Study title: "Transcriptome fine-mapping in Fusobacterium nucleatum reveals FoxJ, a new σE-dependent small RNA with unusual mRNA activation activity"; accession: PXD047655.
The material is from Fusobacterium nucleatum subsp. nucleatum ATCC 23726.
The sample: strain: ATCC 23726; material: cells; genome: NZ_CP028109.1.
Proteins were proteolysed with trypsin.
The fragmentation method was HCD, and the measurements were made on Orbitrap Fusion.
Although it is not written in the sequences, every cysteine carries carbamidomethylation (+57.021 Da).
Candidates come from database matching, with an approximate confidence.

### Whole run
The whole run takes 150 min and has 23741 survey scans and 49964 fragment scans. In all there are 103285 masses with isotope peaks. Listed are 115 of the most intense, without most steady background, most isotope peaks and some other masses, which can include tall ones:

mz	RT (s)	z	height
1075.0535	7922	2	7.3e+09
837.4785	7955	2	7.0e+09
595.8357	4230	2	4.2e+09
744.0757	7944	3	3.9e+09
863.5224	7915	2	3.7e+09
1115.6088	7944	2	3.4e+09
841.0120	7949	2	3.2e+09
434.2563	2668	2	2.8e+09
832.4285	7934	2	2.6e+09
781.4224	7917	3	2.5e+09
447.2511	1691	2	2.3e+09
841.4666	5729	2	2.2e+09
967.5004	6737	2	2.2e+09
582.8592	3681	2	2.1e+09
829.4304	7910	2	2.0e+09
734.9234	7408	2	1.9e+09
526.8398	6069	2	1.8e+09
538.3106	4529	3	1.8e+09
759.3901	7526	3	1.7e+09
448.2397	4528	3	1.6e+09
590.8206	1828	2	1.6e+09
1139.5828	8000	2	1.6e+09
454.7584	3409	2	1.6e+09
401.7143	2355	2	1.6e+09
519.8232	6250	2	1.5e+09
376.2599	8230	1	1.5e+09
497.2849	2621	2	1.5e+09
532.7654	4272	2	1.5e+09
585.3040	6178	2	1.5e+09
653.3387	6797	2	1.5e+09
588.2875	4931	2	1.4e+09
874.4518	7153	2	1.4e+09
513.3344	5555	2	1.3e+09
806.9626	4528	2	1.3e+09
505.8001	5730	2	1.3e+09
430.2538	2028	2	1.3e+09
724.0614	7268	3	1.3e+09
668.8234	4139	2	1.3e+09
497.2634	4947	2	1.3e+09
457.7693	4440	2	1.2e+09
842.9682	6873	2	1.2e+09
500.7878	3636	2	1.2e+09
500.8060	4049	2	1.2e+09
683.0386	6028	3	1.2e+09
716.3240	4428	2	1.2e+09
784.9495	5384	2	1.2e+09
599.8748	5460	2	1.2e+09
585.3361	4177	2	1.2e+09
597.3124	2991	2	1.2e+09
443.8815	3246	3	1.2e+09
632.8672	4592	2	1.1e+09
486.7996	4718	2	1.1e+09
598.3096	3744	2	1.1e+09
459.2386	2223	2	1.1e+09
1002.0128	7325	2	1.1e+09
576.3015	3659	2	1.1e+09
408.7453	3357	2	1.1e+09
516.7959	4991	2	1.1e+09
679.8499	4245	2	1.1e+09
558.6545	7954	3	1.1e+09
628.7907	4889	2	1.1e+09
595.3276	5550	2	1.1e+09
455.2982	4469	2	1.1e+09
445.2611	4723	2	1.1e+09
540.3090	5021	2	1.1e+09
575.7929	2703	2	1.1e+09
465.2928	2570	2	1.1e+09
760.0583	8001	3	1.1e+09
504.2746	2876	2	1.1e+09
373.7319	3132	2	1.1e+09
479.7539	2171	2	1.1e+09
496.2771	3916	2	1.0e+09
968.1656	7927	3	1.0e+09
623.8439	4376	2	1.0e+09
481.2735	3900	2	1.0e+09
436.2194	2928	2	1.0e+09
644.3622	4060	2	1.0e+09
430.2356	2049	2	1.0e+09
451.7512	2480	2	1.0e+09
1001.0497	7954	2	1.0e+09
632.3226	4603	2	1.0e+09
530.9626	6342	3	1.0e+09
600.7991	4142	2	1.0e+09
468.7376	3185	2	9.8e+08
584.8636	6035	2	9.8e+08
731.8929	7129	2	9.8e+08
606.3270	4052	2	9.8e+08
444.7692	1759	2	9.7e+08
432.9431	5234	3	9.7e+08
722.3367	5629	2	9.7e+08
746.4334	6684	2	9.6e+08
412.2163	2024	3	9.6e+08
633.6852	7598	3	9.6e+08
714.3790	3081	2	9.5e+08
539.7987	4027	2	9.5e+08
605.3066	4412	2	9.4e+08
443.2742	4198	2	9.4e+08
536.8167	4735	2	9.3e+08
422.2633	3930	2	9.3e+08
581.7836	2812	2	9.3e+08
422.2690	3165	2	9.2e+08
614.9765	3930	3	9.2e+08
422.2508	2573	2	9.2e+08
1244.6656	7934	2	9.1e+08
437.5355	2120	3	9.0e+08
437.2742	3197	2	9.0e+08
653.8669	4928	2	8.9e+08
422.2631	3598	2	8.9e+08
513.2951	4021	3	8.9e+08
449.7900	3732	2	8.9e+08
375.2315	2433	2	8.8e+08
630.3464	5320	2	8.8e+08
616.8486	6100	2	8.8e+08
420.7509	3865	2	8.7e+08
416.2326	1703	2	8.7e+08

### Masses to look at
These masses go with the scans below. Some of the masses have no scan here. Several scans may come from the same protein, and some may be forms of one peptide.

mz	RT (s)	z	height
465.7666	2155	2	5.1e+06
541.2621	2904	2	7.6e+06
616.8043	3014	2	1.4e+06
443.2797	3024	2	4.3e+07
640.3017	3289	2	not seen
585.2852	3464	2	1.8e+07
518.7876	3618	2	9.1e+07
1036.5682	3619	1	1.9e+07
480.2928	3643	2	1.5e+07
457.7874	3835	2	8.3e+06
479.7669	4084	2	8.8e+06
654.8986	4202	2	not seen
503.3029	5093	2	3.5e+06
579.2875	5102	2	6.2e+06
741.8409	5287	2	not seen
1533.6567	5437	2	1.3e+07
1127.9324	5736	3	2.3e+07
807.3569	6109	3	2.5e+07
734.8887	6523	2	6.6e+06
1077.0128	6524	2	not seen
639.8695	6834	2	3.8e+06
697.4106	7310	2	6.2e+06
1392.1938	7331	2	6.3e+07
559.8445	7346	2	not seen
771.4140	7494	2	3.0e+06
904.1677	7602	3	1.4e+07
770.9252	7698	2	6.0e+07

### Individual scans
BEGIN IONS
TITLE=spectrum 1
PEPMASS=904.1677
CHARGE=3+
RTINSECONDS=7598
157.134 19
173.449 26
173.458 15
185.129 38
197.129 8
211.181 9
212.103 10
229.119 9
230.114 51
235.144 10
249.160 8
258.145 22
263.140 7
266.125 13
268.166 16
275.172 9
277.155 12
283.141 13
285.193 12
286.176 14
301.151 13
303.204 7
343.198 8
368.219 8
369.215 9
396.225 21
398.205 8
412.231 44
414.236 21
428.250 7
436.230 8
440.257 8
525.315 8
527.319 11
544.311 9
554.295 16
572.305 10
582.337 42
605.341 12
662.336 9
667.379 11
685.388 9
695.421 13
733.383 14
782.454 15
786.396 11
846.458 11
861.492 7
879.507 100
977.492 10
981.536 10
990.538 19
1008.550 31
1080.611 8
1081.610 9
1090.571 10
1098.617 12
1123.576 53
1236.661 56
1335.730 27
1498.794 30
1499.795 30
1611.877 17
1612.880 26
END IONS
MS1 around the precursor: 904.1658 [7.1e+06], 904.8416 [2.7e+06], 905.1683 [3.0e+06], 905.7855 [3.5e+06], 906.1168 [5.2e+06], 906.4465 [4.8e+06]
Peaks accounted for: nothing assigned
Possible sequences: no reliable match
Some peaks fit a peptide that may have been co-isolated: LATQIGSGLTGVLYVLDEPSIGLHQK (3+), giving b2 185.13, y2 275.17, b3 286.18, y3 412.23, b4 414.24, y4 525.32, b5 527.32, y5 582.34, y6 695.42, y7 782.45, y8 879.51, y9 1008.55, b12 1098.62, y10 1123.58, y11 1236.66, y12 1335.73, y13 1498.79, y14 1611.88

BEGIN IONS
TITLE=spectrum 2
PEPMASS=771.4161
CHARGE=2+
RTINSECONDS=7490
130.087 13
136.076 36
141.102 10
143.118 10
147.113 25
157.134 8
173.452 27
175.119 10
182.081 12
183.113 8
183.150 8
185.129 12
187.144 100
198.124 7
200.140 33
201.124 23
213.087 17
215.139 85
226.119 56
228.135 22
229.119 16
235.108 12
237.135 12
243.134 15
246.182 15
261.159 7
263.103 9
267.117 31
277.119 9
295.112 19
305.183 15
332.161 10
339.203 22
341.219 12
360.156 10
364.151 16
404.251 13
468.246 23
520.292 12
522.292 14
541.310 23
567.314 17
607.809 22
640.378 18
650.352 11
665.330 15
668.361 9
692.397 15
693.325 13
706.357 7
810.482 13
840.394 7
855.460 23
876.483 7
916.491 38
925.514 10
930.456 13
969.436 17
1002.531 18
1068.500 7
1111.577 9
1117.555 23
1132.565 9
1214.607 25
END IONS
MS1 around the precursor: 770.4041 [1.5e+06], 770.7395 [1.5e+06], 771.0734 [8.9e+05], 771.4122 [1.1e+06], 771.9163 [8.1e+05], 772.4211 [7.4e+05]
Peaks accounted for:
- a2, 187.14
- b2, 215.14
- imm. Y, 136.08
- y1, 147.11
- y10, 1214.61
- y9, 1117.56
- y7, 855.46
- y10++, 607.81
- y8, 1002.53
- y6, 692.40
- y2, 246.18
- y4, 522.29
- internal-PDFYGI, 693.33
- y1-NH3, 130.09
- internal-PDF, 360.16
Possible sequences:
1) TLLPDFYGIFEVK: secure, 99%
Protein: Uncharacterized protein (HMPREF0397_1121, D5RD36) (or a close relative)

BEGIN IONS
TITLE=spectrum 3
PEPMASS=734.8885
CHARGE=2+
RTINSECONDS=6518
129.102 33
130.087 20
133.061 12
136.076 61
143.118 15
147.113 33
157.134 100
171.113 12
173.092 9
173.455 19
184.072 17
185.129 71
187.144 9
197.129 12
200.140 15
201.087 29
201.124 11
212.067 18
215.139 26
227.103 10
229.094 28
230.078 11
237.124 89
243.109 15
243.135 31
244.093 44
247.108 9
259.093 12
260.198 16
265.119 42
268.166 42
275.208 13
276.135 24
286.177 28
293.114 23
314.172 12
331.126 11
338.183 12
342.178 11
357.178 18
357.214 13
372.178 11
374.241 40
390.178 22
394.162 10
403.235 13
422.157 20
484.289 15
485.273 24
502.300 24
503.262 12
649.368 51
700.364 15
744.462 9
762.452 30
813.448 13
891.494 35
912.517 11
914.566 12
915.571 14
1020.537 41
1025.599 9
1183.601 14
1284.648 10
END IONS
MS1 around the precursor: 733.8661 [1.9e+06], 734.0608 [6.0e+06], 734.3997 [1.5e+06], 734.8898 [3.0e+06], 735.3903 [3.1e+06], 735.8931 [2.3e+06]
Peaks accounted for:
- a2, 157.13
- internal-TY-CO, 237.12
- b2, 185.13
- imm. Y, 136.08
- y5, 649.37
- b3-H2O, 268.17
- internal-TY, 265.12
- y8, 1020.54
- y3, 374.24
- y7, 891.49
- y1-H2O, 129.10
- y1, 147.11
- internal-EL, 243.14
- y6, 762.45
- b3, 286.18
- internal-LT, 215.14
- y4, 502.30
- internal-FQ, 276.14
- y4-NH3, 485.27
- internal-YE, 293.11
- internal-FQN, 390.18
- y1-NH3, 130.09
- internal-YEE, 422.16
- y2, 260.20
- internal-QN, 243.11
- y4-H2O, 484.29
- y9, 1183.60
- y3-NH3, 357.21
- internal-EE, 259.09
- internal-LT-H2O, 197.13
- internal-LFQN, 503.26
- internal-EEL, 372.18
- internal-TYE, 394.16
- y10, 1284.65
- internal-LT-CO, 187.14
- internal-TY-H2O, 247.11
Possible sequences:
1) ALTYEELFQNIK: secure, 99%
Protein: Uncharacterized protein (HMPREF0397_0737, D5RC02)
Probable second peptide in the scan: EALELVISHLTDK (2+), giving b2 201.09, b3 314.17, y6 700.36, y7 813.45, y8 912.52, y9 1025.60

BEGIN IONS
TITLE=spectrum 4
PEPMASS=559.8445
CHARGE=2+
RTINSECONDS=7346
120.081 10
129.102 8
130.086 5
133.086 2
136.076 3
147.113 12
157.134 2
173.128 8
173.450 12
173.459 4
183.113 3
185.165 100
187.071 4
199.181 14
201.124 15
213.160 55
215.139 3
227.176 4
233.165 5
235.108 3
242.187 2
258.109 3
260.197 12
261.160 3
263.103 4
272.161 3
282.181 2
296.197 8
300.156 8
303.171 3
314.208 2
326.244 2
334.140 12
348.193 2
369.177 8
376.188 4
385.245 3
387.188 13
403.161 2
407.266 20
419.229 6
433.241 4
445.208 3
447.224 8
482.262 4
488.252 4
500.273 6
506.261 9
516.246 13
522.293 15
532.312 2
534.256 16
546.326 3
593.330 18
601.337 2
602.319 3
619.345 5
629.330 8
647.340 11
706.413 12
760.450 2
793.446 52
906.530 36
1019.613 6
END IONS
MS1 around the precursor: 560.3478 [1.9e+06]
Peaks accounted for:
- a2, 185.17
- b2, 213.16
- y7, 793.45
- y8, 906.53
- y3, 407.27
- y5, 593.33
- internal-IS, 201.12
- y4, 522.29
- internal-LI-CO, 199.18
- internal-SLAD, 387.19
- y1, 147.11
- y2, 260.20
- y6, 706.41
- internal-ADF, 334.14
- imm. F, 120.08
- internal-LAD, 300.16
- y1-H2O, 129.10
- internal-IS-CO, 173.13
- internal-LADF, 447.22
- internal-LIS-H2O, 296.20
- y9, 1019.61
- y1-NH3, 130.09
- internal-FI-CO, 233.17
- internal-DF, 263.10
- internal-DFI, 376.19
- internal-LI, 227.18
- internal-AD, 187.07
- internal-SLA, 272.16
- internal-IS-H2O, 183.11
- internal-ISLA, 385.25
- internal-FI, 261.16
- internal-DF-CO, 235.11
- internal-LIS, 314.21
- b3, 326.24
- y2-H2O, 242.19
Possible sequences:
1) VLISLADFIK: secure, 99%
Protein: Polyprenyl synthetase (ispA, D5RBT3)

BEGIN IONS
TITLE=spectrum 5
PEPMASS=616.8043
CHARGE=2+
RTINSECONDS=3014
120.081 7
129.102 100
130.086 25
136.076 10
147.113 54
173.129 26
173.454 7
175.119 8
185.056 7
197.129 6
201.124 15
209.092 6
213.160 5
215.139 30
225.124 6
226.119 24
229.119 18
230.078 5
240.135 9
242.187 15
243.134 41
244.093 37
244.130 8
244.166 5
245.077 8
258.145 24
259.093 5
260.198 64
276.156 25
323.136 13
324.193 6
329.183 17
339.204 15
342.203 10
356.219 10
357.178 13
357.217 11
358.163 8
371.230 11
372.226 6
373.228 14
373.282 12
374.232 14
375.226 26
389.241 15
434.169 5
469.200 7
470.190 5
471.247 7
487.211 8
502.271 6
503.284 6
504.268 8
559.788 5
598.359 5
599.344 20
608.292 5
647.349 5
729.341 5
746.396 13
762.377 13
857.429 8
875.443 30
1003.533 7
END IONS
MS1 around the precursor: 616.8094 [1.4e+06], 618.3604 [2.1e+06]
Peaks accounted for:
- y1-H2O, 129.10
- y2, 260.20
- y1, 147.11
- y7, 875.44
- y1-NH3, 130.09
- y5-H2O, 599.34
- y2-H2O, 242.19
- y3, 389.24
- y6, 746.40
- y3-H2O, 371.23
- y4, 504.27
- internal-EID, 358.16
- y7-H2O, 857.43
- b4, 487.21
- y8, 1003.53
- b4-H2O, 469.20
- internal-IDEL, 471.25
- y8++, 502.27
- b2, 230.08
- precursor-NH3++, 608.29
- b4-NH3, 470.19
- y9++, 559.79
- b6, 729.34
Possible sequences:
1) NN[Deamidated]KEEIDELK: probable, 85%
2) N[Deamidated]NKEEIDELK: outside chance, 10%
The site of the modification is ambiguous.
Protein: Uncharacterized protein (HMPREF0397_1121, D5RD36)

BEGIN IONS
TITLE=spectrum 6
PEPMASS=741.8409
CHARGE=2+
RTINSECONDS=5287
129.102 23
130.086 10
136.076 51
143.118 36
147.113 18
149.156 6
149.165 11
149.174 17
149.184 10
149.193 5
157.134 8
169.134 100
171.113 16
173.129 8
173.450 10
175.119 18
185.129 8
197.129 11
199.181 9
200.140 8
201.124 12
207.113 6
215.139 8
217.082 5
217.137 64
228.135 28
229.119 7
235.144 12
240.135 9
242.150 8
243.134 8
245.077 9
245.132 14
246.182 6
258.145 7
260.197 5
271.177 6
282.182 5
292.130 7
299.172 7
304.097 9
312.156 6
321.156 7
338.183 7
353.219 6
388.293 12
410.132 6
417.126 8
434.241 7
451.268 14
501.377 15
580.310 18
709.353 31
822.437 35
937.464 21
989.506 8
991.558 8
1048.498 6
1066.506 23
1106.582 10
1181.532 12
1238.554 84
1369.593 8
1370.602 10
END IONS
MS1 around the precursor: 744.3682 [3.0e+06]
Peaks accounted for:
- y10, 1238.55
- a2, 217.14
- imm. Y, 136.08
- y6, 822.44
- y5, 709.35
- y8, 1066.51
- y7, 937.46
- y4, 580.31
- y1, 175.12
- y3, 451.27
- b2, 245.13
- internal-DI-CO, 201.12
- y9, 1181.53
- y11 isotope, 1370.60
- internal-DE, 245.08
- internal-MGD, 304.10
- internal-IE-CO, 215.14
- internal-IE, 243.13
- y11, 1369.59
- internal-GDED, 417.13
- y3-NH3, 434.24
- y2, 338.18
- y2-NH3, 321.16
- internal-DI, 229.12
- y8-H2O, 1048.50
- internal-DE-CO, 217.08
Possible sequences:
1) LMGDEDIEELYR: secure, 99%
Protein: Uncharacterized protein (HMPREF0397_0737, D5RC02)

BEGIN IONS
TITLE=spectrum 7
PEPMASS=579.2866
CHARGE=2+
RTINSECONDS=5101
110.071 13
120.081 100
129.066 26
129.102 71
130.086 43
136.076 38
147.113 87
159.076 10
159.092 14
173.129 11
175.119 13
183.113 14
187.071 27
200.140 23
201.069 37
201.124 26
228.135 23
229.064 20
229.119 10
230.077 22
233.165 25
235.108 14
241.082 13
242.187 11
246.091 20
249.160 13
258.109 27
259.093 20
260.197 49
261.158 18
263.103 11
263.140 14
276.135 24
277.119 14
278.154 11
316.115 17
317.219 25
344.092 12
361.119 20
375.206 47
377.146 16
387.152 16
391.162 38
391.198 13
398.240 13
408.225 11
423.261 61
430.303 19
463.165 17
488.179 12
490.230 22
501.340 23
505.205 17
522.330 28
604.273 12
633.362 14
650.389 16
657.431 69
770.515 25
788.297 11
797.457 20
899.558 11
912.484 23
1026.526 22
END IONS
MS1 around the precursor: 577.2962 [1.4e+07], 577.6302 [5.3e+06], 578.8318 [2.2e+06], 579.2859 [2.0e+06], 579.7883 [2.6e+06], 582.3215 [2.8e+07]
Peaks accounted for:
- imm. F, 120.08
- y1, 147.11
- y1-H2O, 129.10
- y3, 423.26
- y2, 260.20
- internal-FQV, 375.21
- y1-NH3, 130.09
- internal-DFQ, 391.16
- imm. Y, 136.08
- y4, 522.33
- y7, 912.48
- y8, 1026.53
- internal-DFQV, 490.23
- y6, 797.46
- b3, 361.12
- b2-NH3, 229.06
- b2, 246.09
- internal-NDFQ, 505.21
- internal-NDF, 377.15
- y5, 650.39
- y5-NH3, 633.36
- internal-QVY, 391.20
- b3-NH3, 344.09
- y2-H2O, 242.19
Possible sequences:
1) MNDFQVYLK: secure, 99%
Protein: Polyprenyl synthetase (ispA, D5RBT3)
Probable second peptide in the scan: AGEEIGVALGIK (2+), giving b2 129.07, b3 258.11, y3 317.22, b4 387.15, y4 430.30, y5 501.34, y7 657.43, y8 770.52, y9 899.56

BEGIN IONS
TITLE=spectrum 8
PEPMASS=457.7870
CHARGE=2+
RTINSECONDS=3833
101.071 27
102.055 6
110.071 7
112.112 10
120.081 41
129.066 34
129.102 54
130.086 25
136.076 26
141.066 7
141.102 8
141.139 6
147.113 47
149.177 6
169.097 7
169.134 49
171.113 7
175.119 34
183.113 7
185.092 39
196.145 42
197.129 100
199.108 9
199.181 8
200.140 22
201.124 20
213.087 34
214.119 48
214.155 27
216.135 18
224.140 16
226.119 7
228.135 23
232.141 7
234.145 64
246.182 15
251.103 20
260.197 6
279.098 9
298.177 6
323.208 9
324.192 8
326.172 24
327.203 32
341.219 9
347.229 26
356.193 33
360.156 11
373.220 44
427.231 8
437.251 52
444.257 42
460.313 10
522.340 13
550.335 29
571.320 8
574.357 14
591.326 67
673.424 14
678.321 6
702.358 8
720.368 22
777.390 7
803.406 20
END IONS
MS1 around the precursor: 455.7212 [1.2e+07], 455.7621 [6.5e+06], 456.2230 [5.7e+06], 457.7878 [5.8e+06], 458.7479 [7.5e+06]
Peaks accounted for:
- y2, 234.15
- y1-H2O, 129.10
- b4-H2O, 437.25
- y1, 147.11
- internal-IVN, 327.20
- b5-H2O, 550.34
- a1, 101.07
- a2, 214.16
- y3, 347.23
- y1-NH3, 130.09
- y2-H2O, 216.14
- b2-H2O, 224.14
- y5, 574.36
- y6, 673.42
- y4, 460.31
- b3-H2O, 323.21
- b3, 341.22
- b3-NH3, 324.19
Possible sequences:
1) QIVNIISK: secure, 99%
Protein: Polyprenyl synthetase (ispA, D5RBT3)

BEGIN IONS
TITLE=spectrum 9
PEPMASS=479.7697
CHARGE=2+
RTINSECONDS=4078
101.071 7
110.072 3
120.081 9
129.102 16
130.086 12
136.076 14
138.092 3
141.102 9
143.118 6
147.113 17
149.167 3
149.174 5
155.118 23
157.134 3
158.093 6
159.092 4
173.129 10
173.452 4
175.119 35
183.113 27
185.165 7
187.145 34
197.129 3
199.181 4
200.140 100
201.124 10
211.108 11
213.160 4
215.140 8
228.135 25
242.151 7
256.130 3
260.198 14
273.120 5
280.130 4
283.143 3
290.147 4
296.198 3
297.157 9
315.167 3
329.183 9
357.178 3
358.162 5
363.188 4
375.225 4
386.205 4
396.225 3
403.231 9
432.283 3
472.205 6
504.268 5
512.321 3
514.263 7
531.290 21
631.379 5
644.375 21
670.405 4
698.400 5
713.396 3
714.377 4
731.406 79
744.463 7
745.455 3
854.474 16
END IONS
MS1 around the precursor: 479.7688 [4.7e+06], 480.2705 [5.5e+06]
Peaks accounted for:
- a2, 200.14
- y6, 731.41
- y1, 175.12
- internal-LS-H2O, 183.11
- b2, 228.14
- y4, 531.29
- y5, 644.38
- b2-NH3, 211.11
- internal-LS, 201.12
- internal-LS-CO, 173.13
- internal-SIQ, 329.18
- y3, 403.23
- b3-H2O, 297.16
- imm. Q, 101.07
- internal-IQ, 242.15
- y4-NH3, 514.26
- y1-NH3, 158.09
- y2-NH3, 273.12
- y2, 290.15
- y3-NH3, 386.21
- y6-NH3, 714.38
- internal-QLD, 357.18
- y6-H2O, 713.40
- b3, 315.17
Possible sequences:
1) NLSIQLDR: secure, 99%
Protein: Uncharacterized protein (HMPREF0397_0737, D5RC02)

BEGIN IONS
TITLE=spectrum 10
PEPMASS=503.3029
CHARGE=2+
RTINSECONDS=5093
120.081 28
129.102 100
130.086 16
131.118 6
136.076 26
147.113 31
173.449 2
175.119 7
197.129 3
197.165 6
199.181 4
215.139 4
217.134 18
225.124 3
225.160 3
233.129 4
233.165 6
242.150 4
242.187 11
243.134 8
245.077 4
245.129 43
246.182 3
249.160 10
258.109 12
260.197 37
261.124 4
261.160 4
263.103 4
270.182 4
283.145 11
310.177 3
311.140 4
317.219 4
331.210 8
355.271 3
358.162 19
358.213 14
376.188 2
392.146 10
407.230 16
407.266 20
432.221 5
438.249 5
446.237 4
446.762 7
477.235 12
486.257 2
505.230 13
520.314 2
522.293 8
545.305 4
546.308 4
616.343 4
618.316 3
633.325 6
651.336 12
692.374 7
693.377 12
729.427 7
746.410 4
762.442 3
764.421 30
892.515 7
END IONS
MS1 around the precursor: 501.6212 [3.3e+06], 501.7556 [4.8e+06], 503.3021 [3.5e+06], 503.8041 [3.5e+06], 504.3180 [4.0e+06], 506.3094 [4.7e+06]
Peaks accounted for:
- y1-H2O, 129.10
- y2, 260.20
- y1, 147.11
- y6, 764.42
- imm. F, 120.08
- y3, 407.27
- internal-IED, 358.16
- y1-NH3, 130.09
- internal-IEDF, 505.23
- y5, 651.34
- b2, 242.19
- internal-EDF, 392.15
- y4, 522.29
- y7, 892.52
- y7++, 446.76
- y5-H2O, 633.33
- y7-NH3++, 438.25
- b6, 746.41
- b2-NH3, 225.16
- b3, 355.27
- internal-DFI, 376.19
- internal-KIED, 486.26
Possible sequences:
1) IKIEDFIK: secure, 99%
Protein: Uncharacterized protein (HMPREF0397_0737, D5RC02)

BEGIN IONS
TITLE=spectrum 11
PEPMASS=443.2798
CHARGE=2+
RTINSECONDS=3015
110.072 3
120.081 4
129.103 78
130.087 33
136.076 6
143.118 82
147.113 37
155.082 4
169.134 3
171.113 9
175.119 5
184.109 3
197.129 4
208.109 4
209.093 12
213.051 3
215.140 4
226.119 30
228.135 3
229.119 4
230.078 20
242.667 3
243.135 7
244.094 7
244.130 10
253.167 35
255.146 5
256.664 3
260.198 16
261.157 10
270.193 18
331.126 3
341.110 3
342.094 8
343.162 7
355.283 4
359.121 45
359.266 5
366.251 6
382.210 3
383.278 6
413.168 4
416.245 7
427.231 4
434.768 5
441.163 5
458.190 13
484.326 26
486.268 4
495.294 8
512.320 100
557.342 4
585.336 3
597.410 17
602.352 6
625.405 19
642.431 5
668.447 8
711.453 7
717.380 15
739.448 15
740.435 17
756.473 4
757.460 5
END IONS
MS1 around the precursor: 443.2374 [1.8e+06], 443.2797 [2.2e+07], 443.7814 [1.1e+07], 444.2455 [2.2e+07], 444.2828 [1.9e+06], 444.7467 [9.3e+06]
Peaks accounted for:
- b4, 512.32
- y1-H2O, 129.10
- y1, 147.11
- b2-NH3, 253.17
- y1-NH3, 130.09
- a4, 484.33
- b5, 625.41
- b2, 270.19
- a5, 597.41
- b6, 739.45
- y2, 261.16
- y2-NH3, 244.13
- b4-NH3, 495.29
- a6, 711.45
- b3-NH3, 366.25
- b3, 383.28
- precursor-NH3++, 434.77
- a3, 355.28
- b4++, 256.66
Possible sequences:
1) IRIEINK: favoured, 70%
2) another sequence or form: outside chance, 30%
Protein: Uncharacterized protein (HMPREF0397_1121, D5RD36), if the peptide is right

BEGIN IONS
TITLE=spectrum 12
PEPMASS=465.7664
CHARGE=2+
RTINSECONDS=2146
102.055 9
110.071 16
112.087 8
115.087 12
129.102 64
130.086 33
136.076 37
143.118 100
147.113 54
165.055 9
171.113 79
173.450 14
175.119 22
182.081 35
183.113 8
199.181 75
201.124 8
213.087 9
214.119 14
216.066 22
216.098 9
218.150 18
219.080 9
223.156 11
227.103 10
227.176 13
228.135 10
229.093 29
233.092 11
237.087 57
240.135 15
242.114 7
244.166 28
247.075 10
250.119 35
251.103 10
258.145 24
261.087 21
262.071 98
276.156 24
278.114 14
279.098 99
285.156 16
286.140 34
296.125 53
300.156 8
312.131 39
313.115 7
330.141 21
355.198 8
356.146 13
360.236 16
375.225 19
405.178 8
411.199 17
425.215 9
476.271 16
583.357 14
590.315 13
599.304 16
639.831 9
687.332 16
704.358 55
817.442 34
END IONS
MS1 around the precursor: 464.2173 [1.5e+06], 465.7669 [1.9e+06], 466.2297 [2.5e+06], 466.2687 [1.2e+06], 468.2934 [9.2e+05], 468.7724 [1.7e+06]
Peaks accounted for:
- a2, 199.18
- y1-H2O, 129.10
- y6, 704.36
- y1, 147.11
- internal-NNT-H2O, 312.13
- y7, 817.44
- y1-NH3, 130.09
- y2-H2O, 258.15
- y2, 276.16
- internal-NNT, 330.14
- y3, 375.23
- y4, 476.27
- y6-NH3, 687.33
- b2, 227.18
- y5, 590.32
- imm. E, 102.06
Possible sequences:
1) ILNNTVEK: secure, 99%
Protein: Polyprenyl synthetase (ispA, D5RBT3)

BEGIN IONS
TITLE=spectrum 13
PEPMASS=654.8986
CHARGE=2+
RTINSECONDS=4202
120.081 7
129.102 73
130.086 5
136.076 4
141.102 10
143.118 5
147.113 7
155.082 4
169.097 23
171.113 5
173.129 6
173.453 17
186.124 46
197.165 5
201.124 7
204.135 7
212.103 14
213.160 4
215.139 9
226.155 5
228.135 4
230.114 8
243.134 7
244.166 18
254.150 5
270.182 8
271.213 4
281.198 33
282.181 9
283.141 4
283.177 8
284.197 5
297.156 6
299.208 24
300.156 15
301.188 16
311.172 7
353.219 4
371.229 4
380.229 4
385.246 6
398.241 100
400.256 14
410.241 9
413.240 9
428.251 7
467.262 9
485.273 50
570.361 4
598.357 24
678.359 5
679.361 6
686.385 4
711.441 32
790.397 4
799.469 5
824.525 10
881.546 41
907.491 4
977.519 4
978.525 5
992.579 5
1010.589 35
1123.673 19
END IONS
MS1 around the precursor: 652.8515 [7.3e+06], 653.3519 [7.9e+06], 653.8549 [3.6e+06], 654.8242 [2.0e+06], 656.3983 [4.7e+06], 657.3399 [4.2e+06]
Peaks accounted for:
- y4, 398.24
- y1-H2O, 129.10
- b5, 485.27
- b2, 186.12
- y9, 881.55
- y10, 1010.59
- b3-H2O, 281.20
- b7, 711.44
- b3, 299.21
- b6, 598.36
- b2-NH3, 169.10
- y11, 1123.67
- y2, 244.17
- y3, 301.19
- internal-LEG, 300.16
- a4, 400.26
- b8, 824.53
- b5-H2O, 467.26
- b3-NH3, 282.18
- b4-H2O, 410.24
- internal-LEGI, 413.24
- internal-LE-CO, 215.14
- y3-H2O, 283.18
- y1, 147.11
- b4, 428.25
- internal-LE, 243.13
- internal-IS, 201.12
- internal-IS-CO, 173.13
- internal-GI-CO, 143.12
- y1-NH3, 130.09
- internal-GI, 171.11
- y2-H2O, 226.16
- y10-H2O, 992.58
- internal-GII, 284.20
- internal-PG, 155.08
- internal-KLE, 371.23
- y4-H2O, 380.23
- a6, 570.36
- a3, 271.21
- internal-KLE-H2O, 353.22
Possible sequences:
1) GKLEGIIISPGPK: secure, 99%
Protein: Glutamine amidotransferase, class I (trpG, D5RFM3)

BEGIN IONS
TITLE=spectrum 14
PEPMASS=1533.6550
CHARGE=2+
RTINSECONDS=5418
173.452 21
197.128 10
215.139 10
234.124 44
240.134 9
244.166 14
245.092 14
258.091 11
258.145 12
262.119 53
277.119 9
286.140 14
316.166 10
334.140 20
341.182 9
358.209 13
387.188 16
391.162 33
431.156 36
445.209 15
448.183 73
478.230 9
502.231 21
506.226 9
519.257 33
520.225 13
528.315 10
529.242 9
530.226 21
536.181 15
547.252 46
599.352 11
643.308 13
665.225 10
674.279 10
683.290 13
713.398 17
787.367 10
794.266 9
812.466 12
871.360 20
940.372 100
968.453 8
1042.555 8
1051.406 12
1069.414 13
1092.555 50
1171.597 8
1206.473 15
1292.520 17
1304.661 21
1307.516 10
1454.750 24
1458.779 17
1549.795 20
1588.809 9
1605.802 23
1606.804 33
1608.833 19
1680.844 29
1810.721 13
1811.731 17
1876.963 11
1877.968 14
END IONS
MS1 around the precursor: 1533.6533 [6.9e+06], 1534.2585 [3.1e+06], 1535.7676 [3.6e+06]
Peaks accounted for: nothing assigned
Possible sequences: unidentified
Some peaks fit a peptide that may have been co-isolated: NFEGVITTYTEPENYTHEPCYDEEK (2+), giving b2 262.12, b3 391.16, b4 448.18, y4 520.23, b5 547.25, y5 683.29, y7 940.37, y8 1069.41, y9 1206.47, y10 1307.52, y14 1810.72

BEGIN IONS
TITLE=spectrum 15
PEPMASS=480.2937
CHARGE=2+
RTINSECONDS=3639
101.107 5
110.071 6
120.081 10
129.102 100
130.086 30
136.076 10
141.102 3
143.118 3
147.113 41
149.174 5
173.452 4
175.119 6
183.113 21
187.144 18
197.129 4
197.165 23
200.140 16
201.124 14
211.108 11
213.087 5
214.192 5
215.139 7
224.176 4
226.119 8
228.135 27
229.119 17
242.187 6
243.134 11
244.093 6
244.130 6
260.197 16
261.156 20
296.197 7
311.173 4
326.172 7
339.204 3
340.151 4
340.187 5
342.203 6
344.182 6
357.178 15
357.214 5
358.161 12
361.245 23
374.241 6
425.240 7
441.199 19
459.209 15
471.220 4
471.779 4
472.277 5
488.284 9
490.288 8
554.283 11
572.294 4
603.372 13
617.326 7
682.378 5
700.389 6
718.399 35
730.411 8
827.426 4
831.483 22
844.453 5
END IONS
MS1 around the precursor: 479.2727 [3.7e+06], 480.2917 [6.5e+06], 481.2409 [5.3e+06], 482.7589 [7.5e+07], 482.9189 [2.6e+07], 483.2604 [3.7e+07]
Peaks accounted for:
- y1-H2O, 129.10
- y1, 147.11
- y6, 718.40
- y1-NH3, 130.09
- y3, 361.25
- y7, 831.48
- y2, 260.20
- internal-DLET, 459.21
- y5, 603.37
- internal-DLE, 358.16
- y4, 490.29
- internal-LET-H2O, 326.17
- b2, 242.19
- internal-IDL, 342.20
- b6, 700.39
- internal-LET, 344.18
- b6-H2O, 682.38
- a1, 101.11
- b3-NH3, 340.19
- a2, 214.19
- b3, 357.21
- y4-H2O, 472.28
- precursor-NH3++, 471.78
- b2-H2O, 224.18
- internal-DLE-H2O, 340.15
- b3-H2O, 339.20
Possible sequences:
1) KIDLETLK: secure, 99%
Protein: Polyprenyl synthetase (ispA, D5RBT3)
Probable second peptide in the scan: LNLENINK (2+), giving b2 228.14, y2 261.16, y3 374.24, y4 488.28, y5 617.33, y6 730.41, y7 844.45

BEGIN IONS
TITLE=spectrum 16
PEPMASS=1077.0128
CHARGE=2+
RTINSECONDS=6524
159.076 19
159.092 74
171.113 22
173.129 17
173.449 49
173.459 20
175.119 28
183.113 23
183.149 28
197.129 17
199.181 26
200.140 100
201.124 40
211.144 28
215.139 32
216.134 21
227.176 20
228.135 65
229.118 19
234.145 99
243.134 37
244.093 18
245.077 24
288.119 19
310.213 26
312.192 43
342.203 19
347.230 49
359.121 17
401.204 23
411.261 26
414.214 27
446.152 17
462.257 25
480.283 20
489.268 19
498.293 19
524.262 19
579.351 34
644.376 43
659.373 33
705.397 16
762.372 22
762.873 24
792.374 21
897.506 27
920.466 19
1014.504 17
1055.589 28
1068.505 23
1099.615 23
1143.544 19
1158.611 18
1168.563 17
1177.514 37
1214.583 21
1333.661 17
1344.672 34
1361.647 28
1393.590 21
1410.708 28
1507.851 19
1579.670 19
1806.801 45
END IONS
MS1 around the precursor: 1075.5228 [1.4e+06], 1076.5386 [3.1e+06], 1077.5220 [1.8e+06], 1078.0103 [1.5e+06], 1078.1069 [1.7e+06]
Peaks accounted for:
- a2, 200.14
- y2, 234.15
- imm. W, 159.09
- b2, 228.14
- y3, 347.23
- b15, 1806.80
- b11, 1361.65
- b3, 414.21
- y4, 462.26
- y13++ isotope, 762.87
- precursor-NH3++, 1068.51
- y13++, 762.37
- y2-H2O, 216.13
- b10, 1214.58
- y7, 792.37
- b9, 1143.54
- internal-SNED, 446.15
- b8, 1014.50
- a11, 1333.66
- internal-NED, 359.12
Possible sequences:
1) NLWTDIRDEAFSNEDLSK: secure, 99%
Protein: Uncharacterized protein (HMPREF0397_0737, D5RC02)

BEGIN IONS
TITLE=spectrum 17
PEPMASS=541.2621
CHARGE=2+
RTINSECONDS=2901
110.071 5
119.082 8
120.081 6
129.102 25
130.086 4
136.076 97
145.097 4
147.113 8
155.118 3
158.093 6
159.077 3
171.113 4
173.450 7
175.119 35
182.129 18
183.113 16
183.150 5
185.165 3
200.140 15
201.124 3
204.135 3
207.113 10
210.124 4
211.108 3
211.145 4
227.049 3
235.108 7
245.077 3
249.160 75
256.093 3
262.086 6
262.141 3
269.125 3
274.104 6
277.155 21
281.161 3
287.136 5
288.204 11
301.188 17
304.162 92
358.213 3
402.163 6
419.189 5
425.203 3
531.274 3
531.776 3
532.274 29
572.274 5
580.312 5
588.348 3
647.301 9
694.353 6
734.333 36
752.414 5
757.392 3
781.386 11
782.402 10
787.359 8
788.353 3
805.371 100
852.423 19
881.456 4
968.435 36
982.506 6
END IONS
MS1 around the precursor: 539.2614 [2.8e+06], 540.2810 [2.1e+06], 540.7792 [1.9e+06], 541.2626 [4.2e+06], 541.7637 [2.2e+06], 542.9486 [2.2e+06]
Peaks accounted for:
- y7, 805.37
- imm. Y, 136.08
- y2, 304.16
- a2, 249.16
- y6, 734.33
- y8, 968.44
- y1, 175.12
- y4, 532.27
- b2, 277.16
- internal-YA-CO, 207.11
- y5, 647.30
- y7-H2O, 787.36
- internal-YA, 235.11
- y3-NH3, 402.16
- y1-NH3, 158.09
- internal-ASD, 274.10
- y3, 419.19
- y2-NH3, 287.14
- internal-DE, 245.08
- internal-ASD-H2O, 256.09
- internal-AS, 159.08
Possible sequences:
1) IYASDIDER: secure, 99%
Protein: Uncharacterized protein (HMPREF0397_0737, D5RC02)
Probable second peptide in the scan: QVASNYELR (2+), giving y2 288.20, y4 580.31, y5 694.35, y6 781.39, y7 852.42

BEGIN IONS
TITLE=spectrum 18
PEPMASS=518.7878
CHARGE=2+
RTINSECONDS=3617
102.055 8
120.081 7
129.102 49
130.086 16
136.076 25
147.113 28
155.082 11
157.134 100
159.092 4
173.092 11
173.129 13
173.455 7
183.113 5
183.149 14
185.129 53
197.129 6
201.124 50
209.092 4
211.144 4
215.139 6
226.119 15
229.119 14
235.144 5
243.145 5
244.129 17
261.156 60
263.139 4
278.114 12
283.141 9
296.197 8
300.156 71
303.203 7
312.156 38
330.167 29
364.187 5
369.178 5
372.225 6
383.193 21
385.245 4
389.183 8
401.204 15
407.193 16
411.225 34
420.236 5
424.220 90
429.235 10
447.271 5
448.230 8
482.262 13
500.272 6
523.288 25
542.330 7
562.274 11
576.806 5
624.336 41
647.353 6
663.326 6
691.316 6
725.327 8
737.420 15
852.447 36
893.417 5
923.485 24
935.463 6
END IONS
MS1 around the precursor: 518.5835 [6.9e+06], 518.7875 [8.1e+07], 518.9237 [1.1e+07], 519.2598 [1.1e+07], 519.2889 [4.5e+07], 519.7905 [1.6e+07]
Peaks accounted for:
- a2, 157.13
- y3, 424.22
- b3, 300.16
- y2, 261.16
- b2, 185.13
- internal-TV, 201.12
- y1-H2O, 129.10
- y5, 624.34
- internal-DIT-H2O, 312.16
- y7, 852.45
- internal-DIT, 330.17
- y1, 147.11
- y4, 523.29
- imm. Y, 136.08
- y8, 923.49
- y2-NH3, 244.13
- y3-NH3, 407.19
- y1-NH3, 130.09
- internal-ADIT, 401.20
- y6, 737.42
- internal-DI, 229.12
- internal-TV-CO, 173.13
- internal-YN, 278.11
- internal-DITV, 429.24
- internal-IT, 215.14
- internal-IT-H2O, 197.13
- y2-H2O, 243.15
- internal-VY-CO, 235.14
- internal-TVY, 364.19
- internal-TV-H2O, 183.11
- internal-VY, 263.14
Possible sequences:
1) LADITVYNK: secure, 99%
Protein: Uncharacterized protein (HMPREF0397_1121, D5RD36)
Probable second peptide in the scan: RGSFNESEASWGVK (3+), giving y3 303.20, b4 448.23, b5 562.27, y6 647.35, b6 691.32

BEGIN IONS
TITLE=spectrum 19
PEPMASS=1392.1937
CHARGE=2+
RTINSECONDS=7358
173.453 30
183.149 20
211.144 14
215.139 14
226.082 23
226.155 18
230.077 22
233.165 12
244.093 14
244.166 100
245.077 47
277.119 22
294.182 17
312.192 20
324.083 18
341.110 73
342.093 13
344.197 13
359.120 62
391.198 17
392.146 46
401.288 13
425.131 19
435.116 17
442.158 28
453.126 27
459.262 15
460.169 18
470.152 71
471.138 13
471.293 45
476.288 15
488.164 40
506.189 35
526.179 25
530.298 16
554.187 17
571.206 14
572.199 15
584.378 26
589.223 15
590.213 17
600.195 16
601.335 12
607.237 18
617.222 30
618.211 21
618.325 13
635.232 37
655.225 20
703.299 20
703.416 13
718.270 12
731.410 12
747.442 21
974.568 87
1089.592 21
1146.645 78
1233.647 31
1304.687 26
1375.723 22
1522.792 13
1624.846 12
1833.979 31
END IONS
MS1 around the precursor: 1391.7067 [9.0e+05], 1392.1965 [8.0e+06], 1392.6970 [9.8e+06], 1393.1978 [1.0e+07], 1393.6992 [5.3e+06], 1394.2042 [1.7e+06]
Peaks accounted for: nothing assigned
Possible sequences: unassigned

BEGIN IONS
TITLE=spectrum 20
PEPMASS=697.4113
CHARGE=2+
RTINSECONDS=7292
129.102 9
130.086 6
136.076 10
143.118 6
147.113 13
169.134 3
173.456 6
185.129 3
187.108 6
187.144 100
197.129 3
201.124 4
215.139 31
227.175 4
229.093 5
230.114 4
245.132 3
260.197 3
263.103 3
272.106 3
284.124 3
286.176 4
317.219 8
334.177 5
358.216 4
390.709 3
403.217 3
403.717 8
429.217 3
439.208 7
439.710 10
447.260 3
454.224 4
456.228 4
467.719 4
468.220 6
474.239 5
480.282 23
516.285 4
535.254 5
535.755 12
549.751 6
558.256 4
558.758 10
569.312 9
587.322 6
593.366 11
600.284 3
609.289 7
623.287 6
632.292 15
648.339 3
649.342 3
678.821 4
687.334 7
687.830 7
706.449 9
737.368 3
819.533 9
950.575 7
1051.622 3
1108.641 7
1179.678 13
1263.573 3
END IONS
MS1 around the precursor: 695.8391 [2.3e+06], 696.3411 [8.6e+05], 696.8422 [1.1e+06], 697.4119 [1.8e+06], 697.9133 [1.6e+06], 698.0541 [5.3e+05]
Peaks accounted for:
- a2, 187.14
- b2, 215.14
- y4, 480.28
- y11, 1179.68
- y1, 147.11
- y5, 593.37
- imm. Y, 136.08
- y1-H2O, 129.10
- y6, 706.45
- y7, 819.53
- y3, 317.22
- y10, 1108.64
- y8, 950.58
- y1-NH3, 130.09
- internal-IYG, 334.18
- internal-LL, 227.18
- internal-AGT, 230.11
- internal-MLL, 358.22
- b3, 286.18
- internal-LIYG, 447.26
- y9, 1051.62
- y2, 260.20
- internal-ML, 245.13
- b2-H2O, 197.13
- internal-LA, 185.13
Possible sequences:
1) TLAGTMLLIYGIK: secure, 99%
Protein: Uncharacterized protein (HMPREF0397_1121, D5RD36)

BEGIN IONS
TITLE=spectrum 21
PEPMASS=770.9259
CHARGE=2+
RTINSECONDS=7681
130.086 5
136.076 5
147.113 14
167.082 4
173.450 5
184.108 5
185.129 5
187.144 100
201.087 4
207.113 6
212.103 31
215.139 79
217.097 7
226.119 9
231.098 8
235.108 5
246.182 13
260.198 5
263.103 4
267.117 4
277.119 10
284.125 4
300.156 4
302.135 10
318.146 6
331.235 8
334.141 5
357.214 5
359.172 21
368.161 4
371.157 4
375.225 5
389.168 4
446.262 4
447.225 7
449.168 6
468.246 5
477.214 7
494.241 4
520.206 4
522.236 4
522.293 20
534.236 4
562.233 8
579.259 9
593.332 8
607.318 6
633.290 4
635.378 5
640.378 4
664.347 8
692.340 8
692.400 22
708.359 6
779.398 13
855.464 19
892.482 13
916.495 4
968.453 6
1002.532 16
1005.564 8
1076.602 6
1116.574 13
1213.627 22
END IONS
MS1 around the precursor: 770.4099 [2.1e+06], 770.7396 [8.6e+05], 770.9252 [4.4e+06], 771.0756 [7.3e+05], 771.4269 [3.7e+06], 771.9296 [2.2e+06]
Peaks accounted for:
- a2, 187.14
- b2, 215.14
- internal-PN, 212.10
- y10, 1213.63
- y6, 692.40
- internal-PNF, 359.17
- y4, 522.29
- y7, 855.46
- y8, 1002.53
- y1, 147.11
- y9, 1116.57
- y2, 246.18
- internal-FE, 277.12
- internal-PNFYG, 579.26
- internal-PNFYGI, 692.34
- internal-GIFE, 447.23
- y10++, 607.32
- y3-H2O, 357.21
- imm. Y, 136.08
- y1-NH3, 130.09
- y3, 375.23
- internal-PN-CO, 184.11
- y5, 635.38
- internal-PNFY, 522.24
- internal-FYG, 368.16
Possible sequences:
1) TLLPNFYGIFEVK: secure, 99%
Protein: Uncharacterized protein (HMPREF0397_1121, D5RD36)

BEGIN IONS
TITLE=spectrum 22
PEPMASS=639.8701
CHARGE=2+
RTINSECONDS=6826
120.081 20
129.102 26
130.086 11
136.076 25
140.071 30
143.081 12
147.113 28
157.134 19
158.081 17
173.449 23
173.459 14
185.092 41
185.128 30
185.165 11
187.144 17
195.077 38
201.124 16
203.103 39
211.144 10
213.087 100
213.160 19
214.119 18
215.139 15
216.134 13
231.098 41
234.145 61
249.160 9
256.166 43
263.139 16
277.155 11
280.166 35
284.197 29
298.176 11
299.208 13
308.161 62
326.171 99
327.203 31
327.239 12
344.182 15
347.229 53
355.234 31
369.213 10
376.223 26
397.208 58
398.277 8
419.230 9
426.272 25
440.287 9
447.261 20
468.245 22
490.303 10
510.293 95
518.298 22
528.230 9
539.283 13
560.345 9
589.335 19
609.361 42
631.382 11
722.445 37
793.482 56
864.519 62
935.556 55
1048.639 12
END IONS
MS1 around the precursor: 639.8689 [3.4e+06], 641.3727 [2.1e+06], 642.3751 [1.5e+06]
Peaks accounted for:
- b2-H2O, 213.09
- b3-H2O, 326.17
- y4, 510.29
- y8, 864.52
- y2, 234.15
- b4-H2O, 397.21
- y7, 793.48
- y9, 935.56
- y3, 347.23
- internal-LAA, 256.17
- y5, 609.36
- b2, 231.10
- a2, 203.10
- y6, 722.45
- internal-AALV, 355.23
- internal-LAAA, 327.20
- internal-LA, 185.13
- internal-ALV, 284.20
- y1, 147.11
- y1-H2O, 129.10
- internal-LVY, 376.22
- imm. Y, 136.08
- b5-H2O, 468.25
- internal-ALVY, 447.26
- internal-LV, 213.16
- internal-LA-CO, 157.13
- internal-AAA, 214.12
- internal-TL-CO, 187.14
- internal-VY, 263.14
- internal-LS, 201.12
- b3, 344.18
- internal-TL, 215.14
- y2-H2O, 216.13
- b6-H2O, 539.28
- y10, 1048.64
- internal-AA, 143.08
- internal-YL, 277.16
- internal-LV-CO, 185.17
- y1-NH3, 130.09
- internal-YL-CO, 249.16
Possible sequences:
1) ETLAAALVYLSK: secure, 99%
Protein: Uncharacterized protein (HMPREF0397_0737, D5RC02)

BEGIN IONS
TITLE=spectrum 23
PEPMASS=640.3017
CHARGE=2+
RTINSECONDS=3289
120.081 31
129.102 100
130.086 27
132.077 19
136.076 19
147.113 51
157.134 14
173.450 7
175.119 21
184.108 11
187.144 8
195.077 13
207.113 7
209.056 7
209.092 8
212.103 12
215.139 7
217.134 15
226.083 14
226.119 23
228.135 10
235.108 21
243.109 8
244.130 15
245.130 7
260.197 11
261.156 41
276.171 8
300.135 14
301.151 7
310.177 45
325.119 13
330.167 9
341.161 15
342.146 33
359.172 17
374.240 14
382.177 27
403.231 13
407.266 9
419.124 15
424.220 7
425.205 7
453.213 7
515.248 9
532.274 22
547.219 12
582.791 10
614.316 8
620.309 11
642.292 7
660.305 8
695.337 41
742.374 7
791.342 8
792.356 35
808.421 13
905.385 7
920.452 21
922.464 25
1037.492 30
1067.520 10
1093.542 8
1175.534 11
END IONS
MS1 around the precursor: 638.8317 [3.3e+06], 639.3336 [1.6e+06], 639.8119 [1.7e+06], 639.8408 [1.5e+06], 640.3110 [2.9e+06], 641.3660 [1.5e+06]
Peaks accounted for:
- y5, 695.34
- y8, 1037.49
- y7, 922.46
- y4, 532.27
- y1, 175.12
- imm. Y, 136.08
- b2-NH3, 226.08
- y6, 808.42
- y3, 403.23
- y4-NH3, 515.25
- b2, 243.11
Possible sequences:
1) NQDNLYEVER: secure, 99%
Protein: Uncharacterized protein (HMPREF0397_0737, D5RC02)
Probable second peptide in the scan: NPFKGDMDINK (2+), giving y1 147.11, b2 212.10, y2 261.16, b3 359.17, y3 374.24, y5 620.31, y7 792.36, b8 905.39, y8 920.45, y9 1067.52

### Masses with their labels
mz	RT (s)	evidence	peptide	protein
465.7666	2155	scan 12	ILNNTVEK	ispA
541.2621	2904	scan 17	IYASDIDER	Uncharacterized protein (D5RC02)
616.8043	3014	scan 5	NN[Deamidated]KEEIDELK (site uncertain)	Uncharacterized protein (D5RD36)
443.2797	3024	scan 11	IRIEINK (uncertain)	Uncharacterized protein (D5RD36), if the peptide is right
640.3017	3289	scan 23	NQDNLYEVER	Uncharacterized protein (D5RC02)
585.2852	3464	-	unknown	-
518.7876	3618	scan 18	LADITVYNK	Uncharacterized protein (D5RD36)
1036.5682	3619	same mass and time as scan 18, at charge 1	LADITVYNK	Uncharacterized protein (D5RD36)
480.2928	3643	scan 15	KIDLETLK	ispA
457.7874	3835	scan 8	QIVNIISK	ispA
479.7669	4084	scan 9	NLSIQLDR	Uncharacterized protein (D5RC02)
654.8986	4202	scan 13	GKLEGIIISPGPK	trpG
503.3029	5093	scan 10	IKIEDFIK	Uncharacterized protein (D5RC02)
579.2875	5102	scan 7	MNDFQVYLK	ispA
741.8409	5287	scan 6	LMGDEDIEELYR	Uncharacterized protein (D5RC02)
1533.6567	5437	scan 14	unknown	-
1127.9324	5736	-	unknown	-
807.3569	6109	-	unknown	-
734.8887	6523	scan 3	ALTYEELFQNIK	Uncharacterized protein (D5RC02)
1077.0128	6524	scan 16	NLWTDIRDEAFSNEDLSK	Uncharacterized protein (D5RC02)
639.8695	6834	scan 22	ETLAAALVYLSK	Uncharacterized protein (D5RC02)
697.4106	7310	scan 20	TLAGTMLLIYGIK	Uncharacterized protein (D5RD36)
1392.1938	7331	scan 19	unknown	-
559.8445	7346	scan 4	VLISLADFIK	ispA
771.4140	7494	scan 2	TLLPDFYGIFEVK	Uncharacterized protein (D5RD36) (or a close relative)
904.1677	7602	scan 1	unknown	-
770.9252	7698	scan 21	TLLPNFYGIFEVK	Uncharacterized protein (D5RD36)

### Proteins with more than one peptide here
- Scans 2, 5, 18, 20 and 21: 5 peptides of Uncharacterized protein (HMPREF0397_1121, D5RD36). These scans cover residues 5-17, 33-42, 109-117 and 126-138 of its 165 residues. 1 of the peptides could also come from a close relative. Scan 11 may belong here too.
- Scans 3, 6, 9, 10, 16, 17, 22 and 23: 8 peptides of Uncharacterized protein (HMPREF0397_0737, D5RC02). These scans cover residues 65-76, 174-185, 232-249, 253-261, 308-319, 379-386, 408-417 and 550-557 of its 593 residues.
- Scans 4, 7, 8, 12 and 15: 5 peptides of Polyprenyl synthetase (ispA, D5RBT3). These scans cover residues 1-9, 137-144, 168-175, 261-268 and 284-293 of its 297 residues.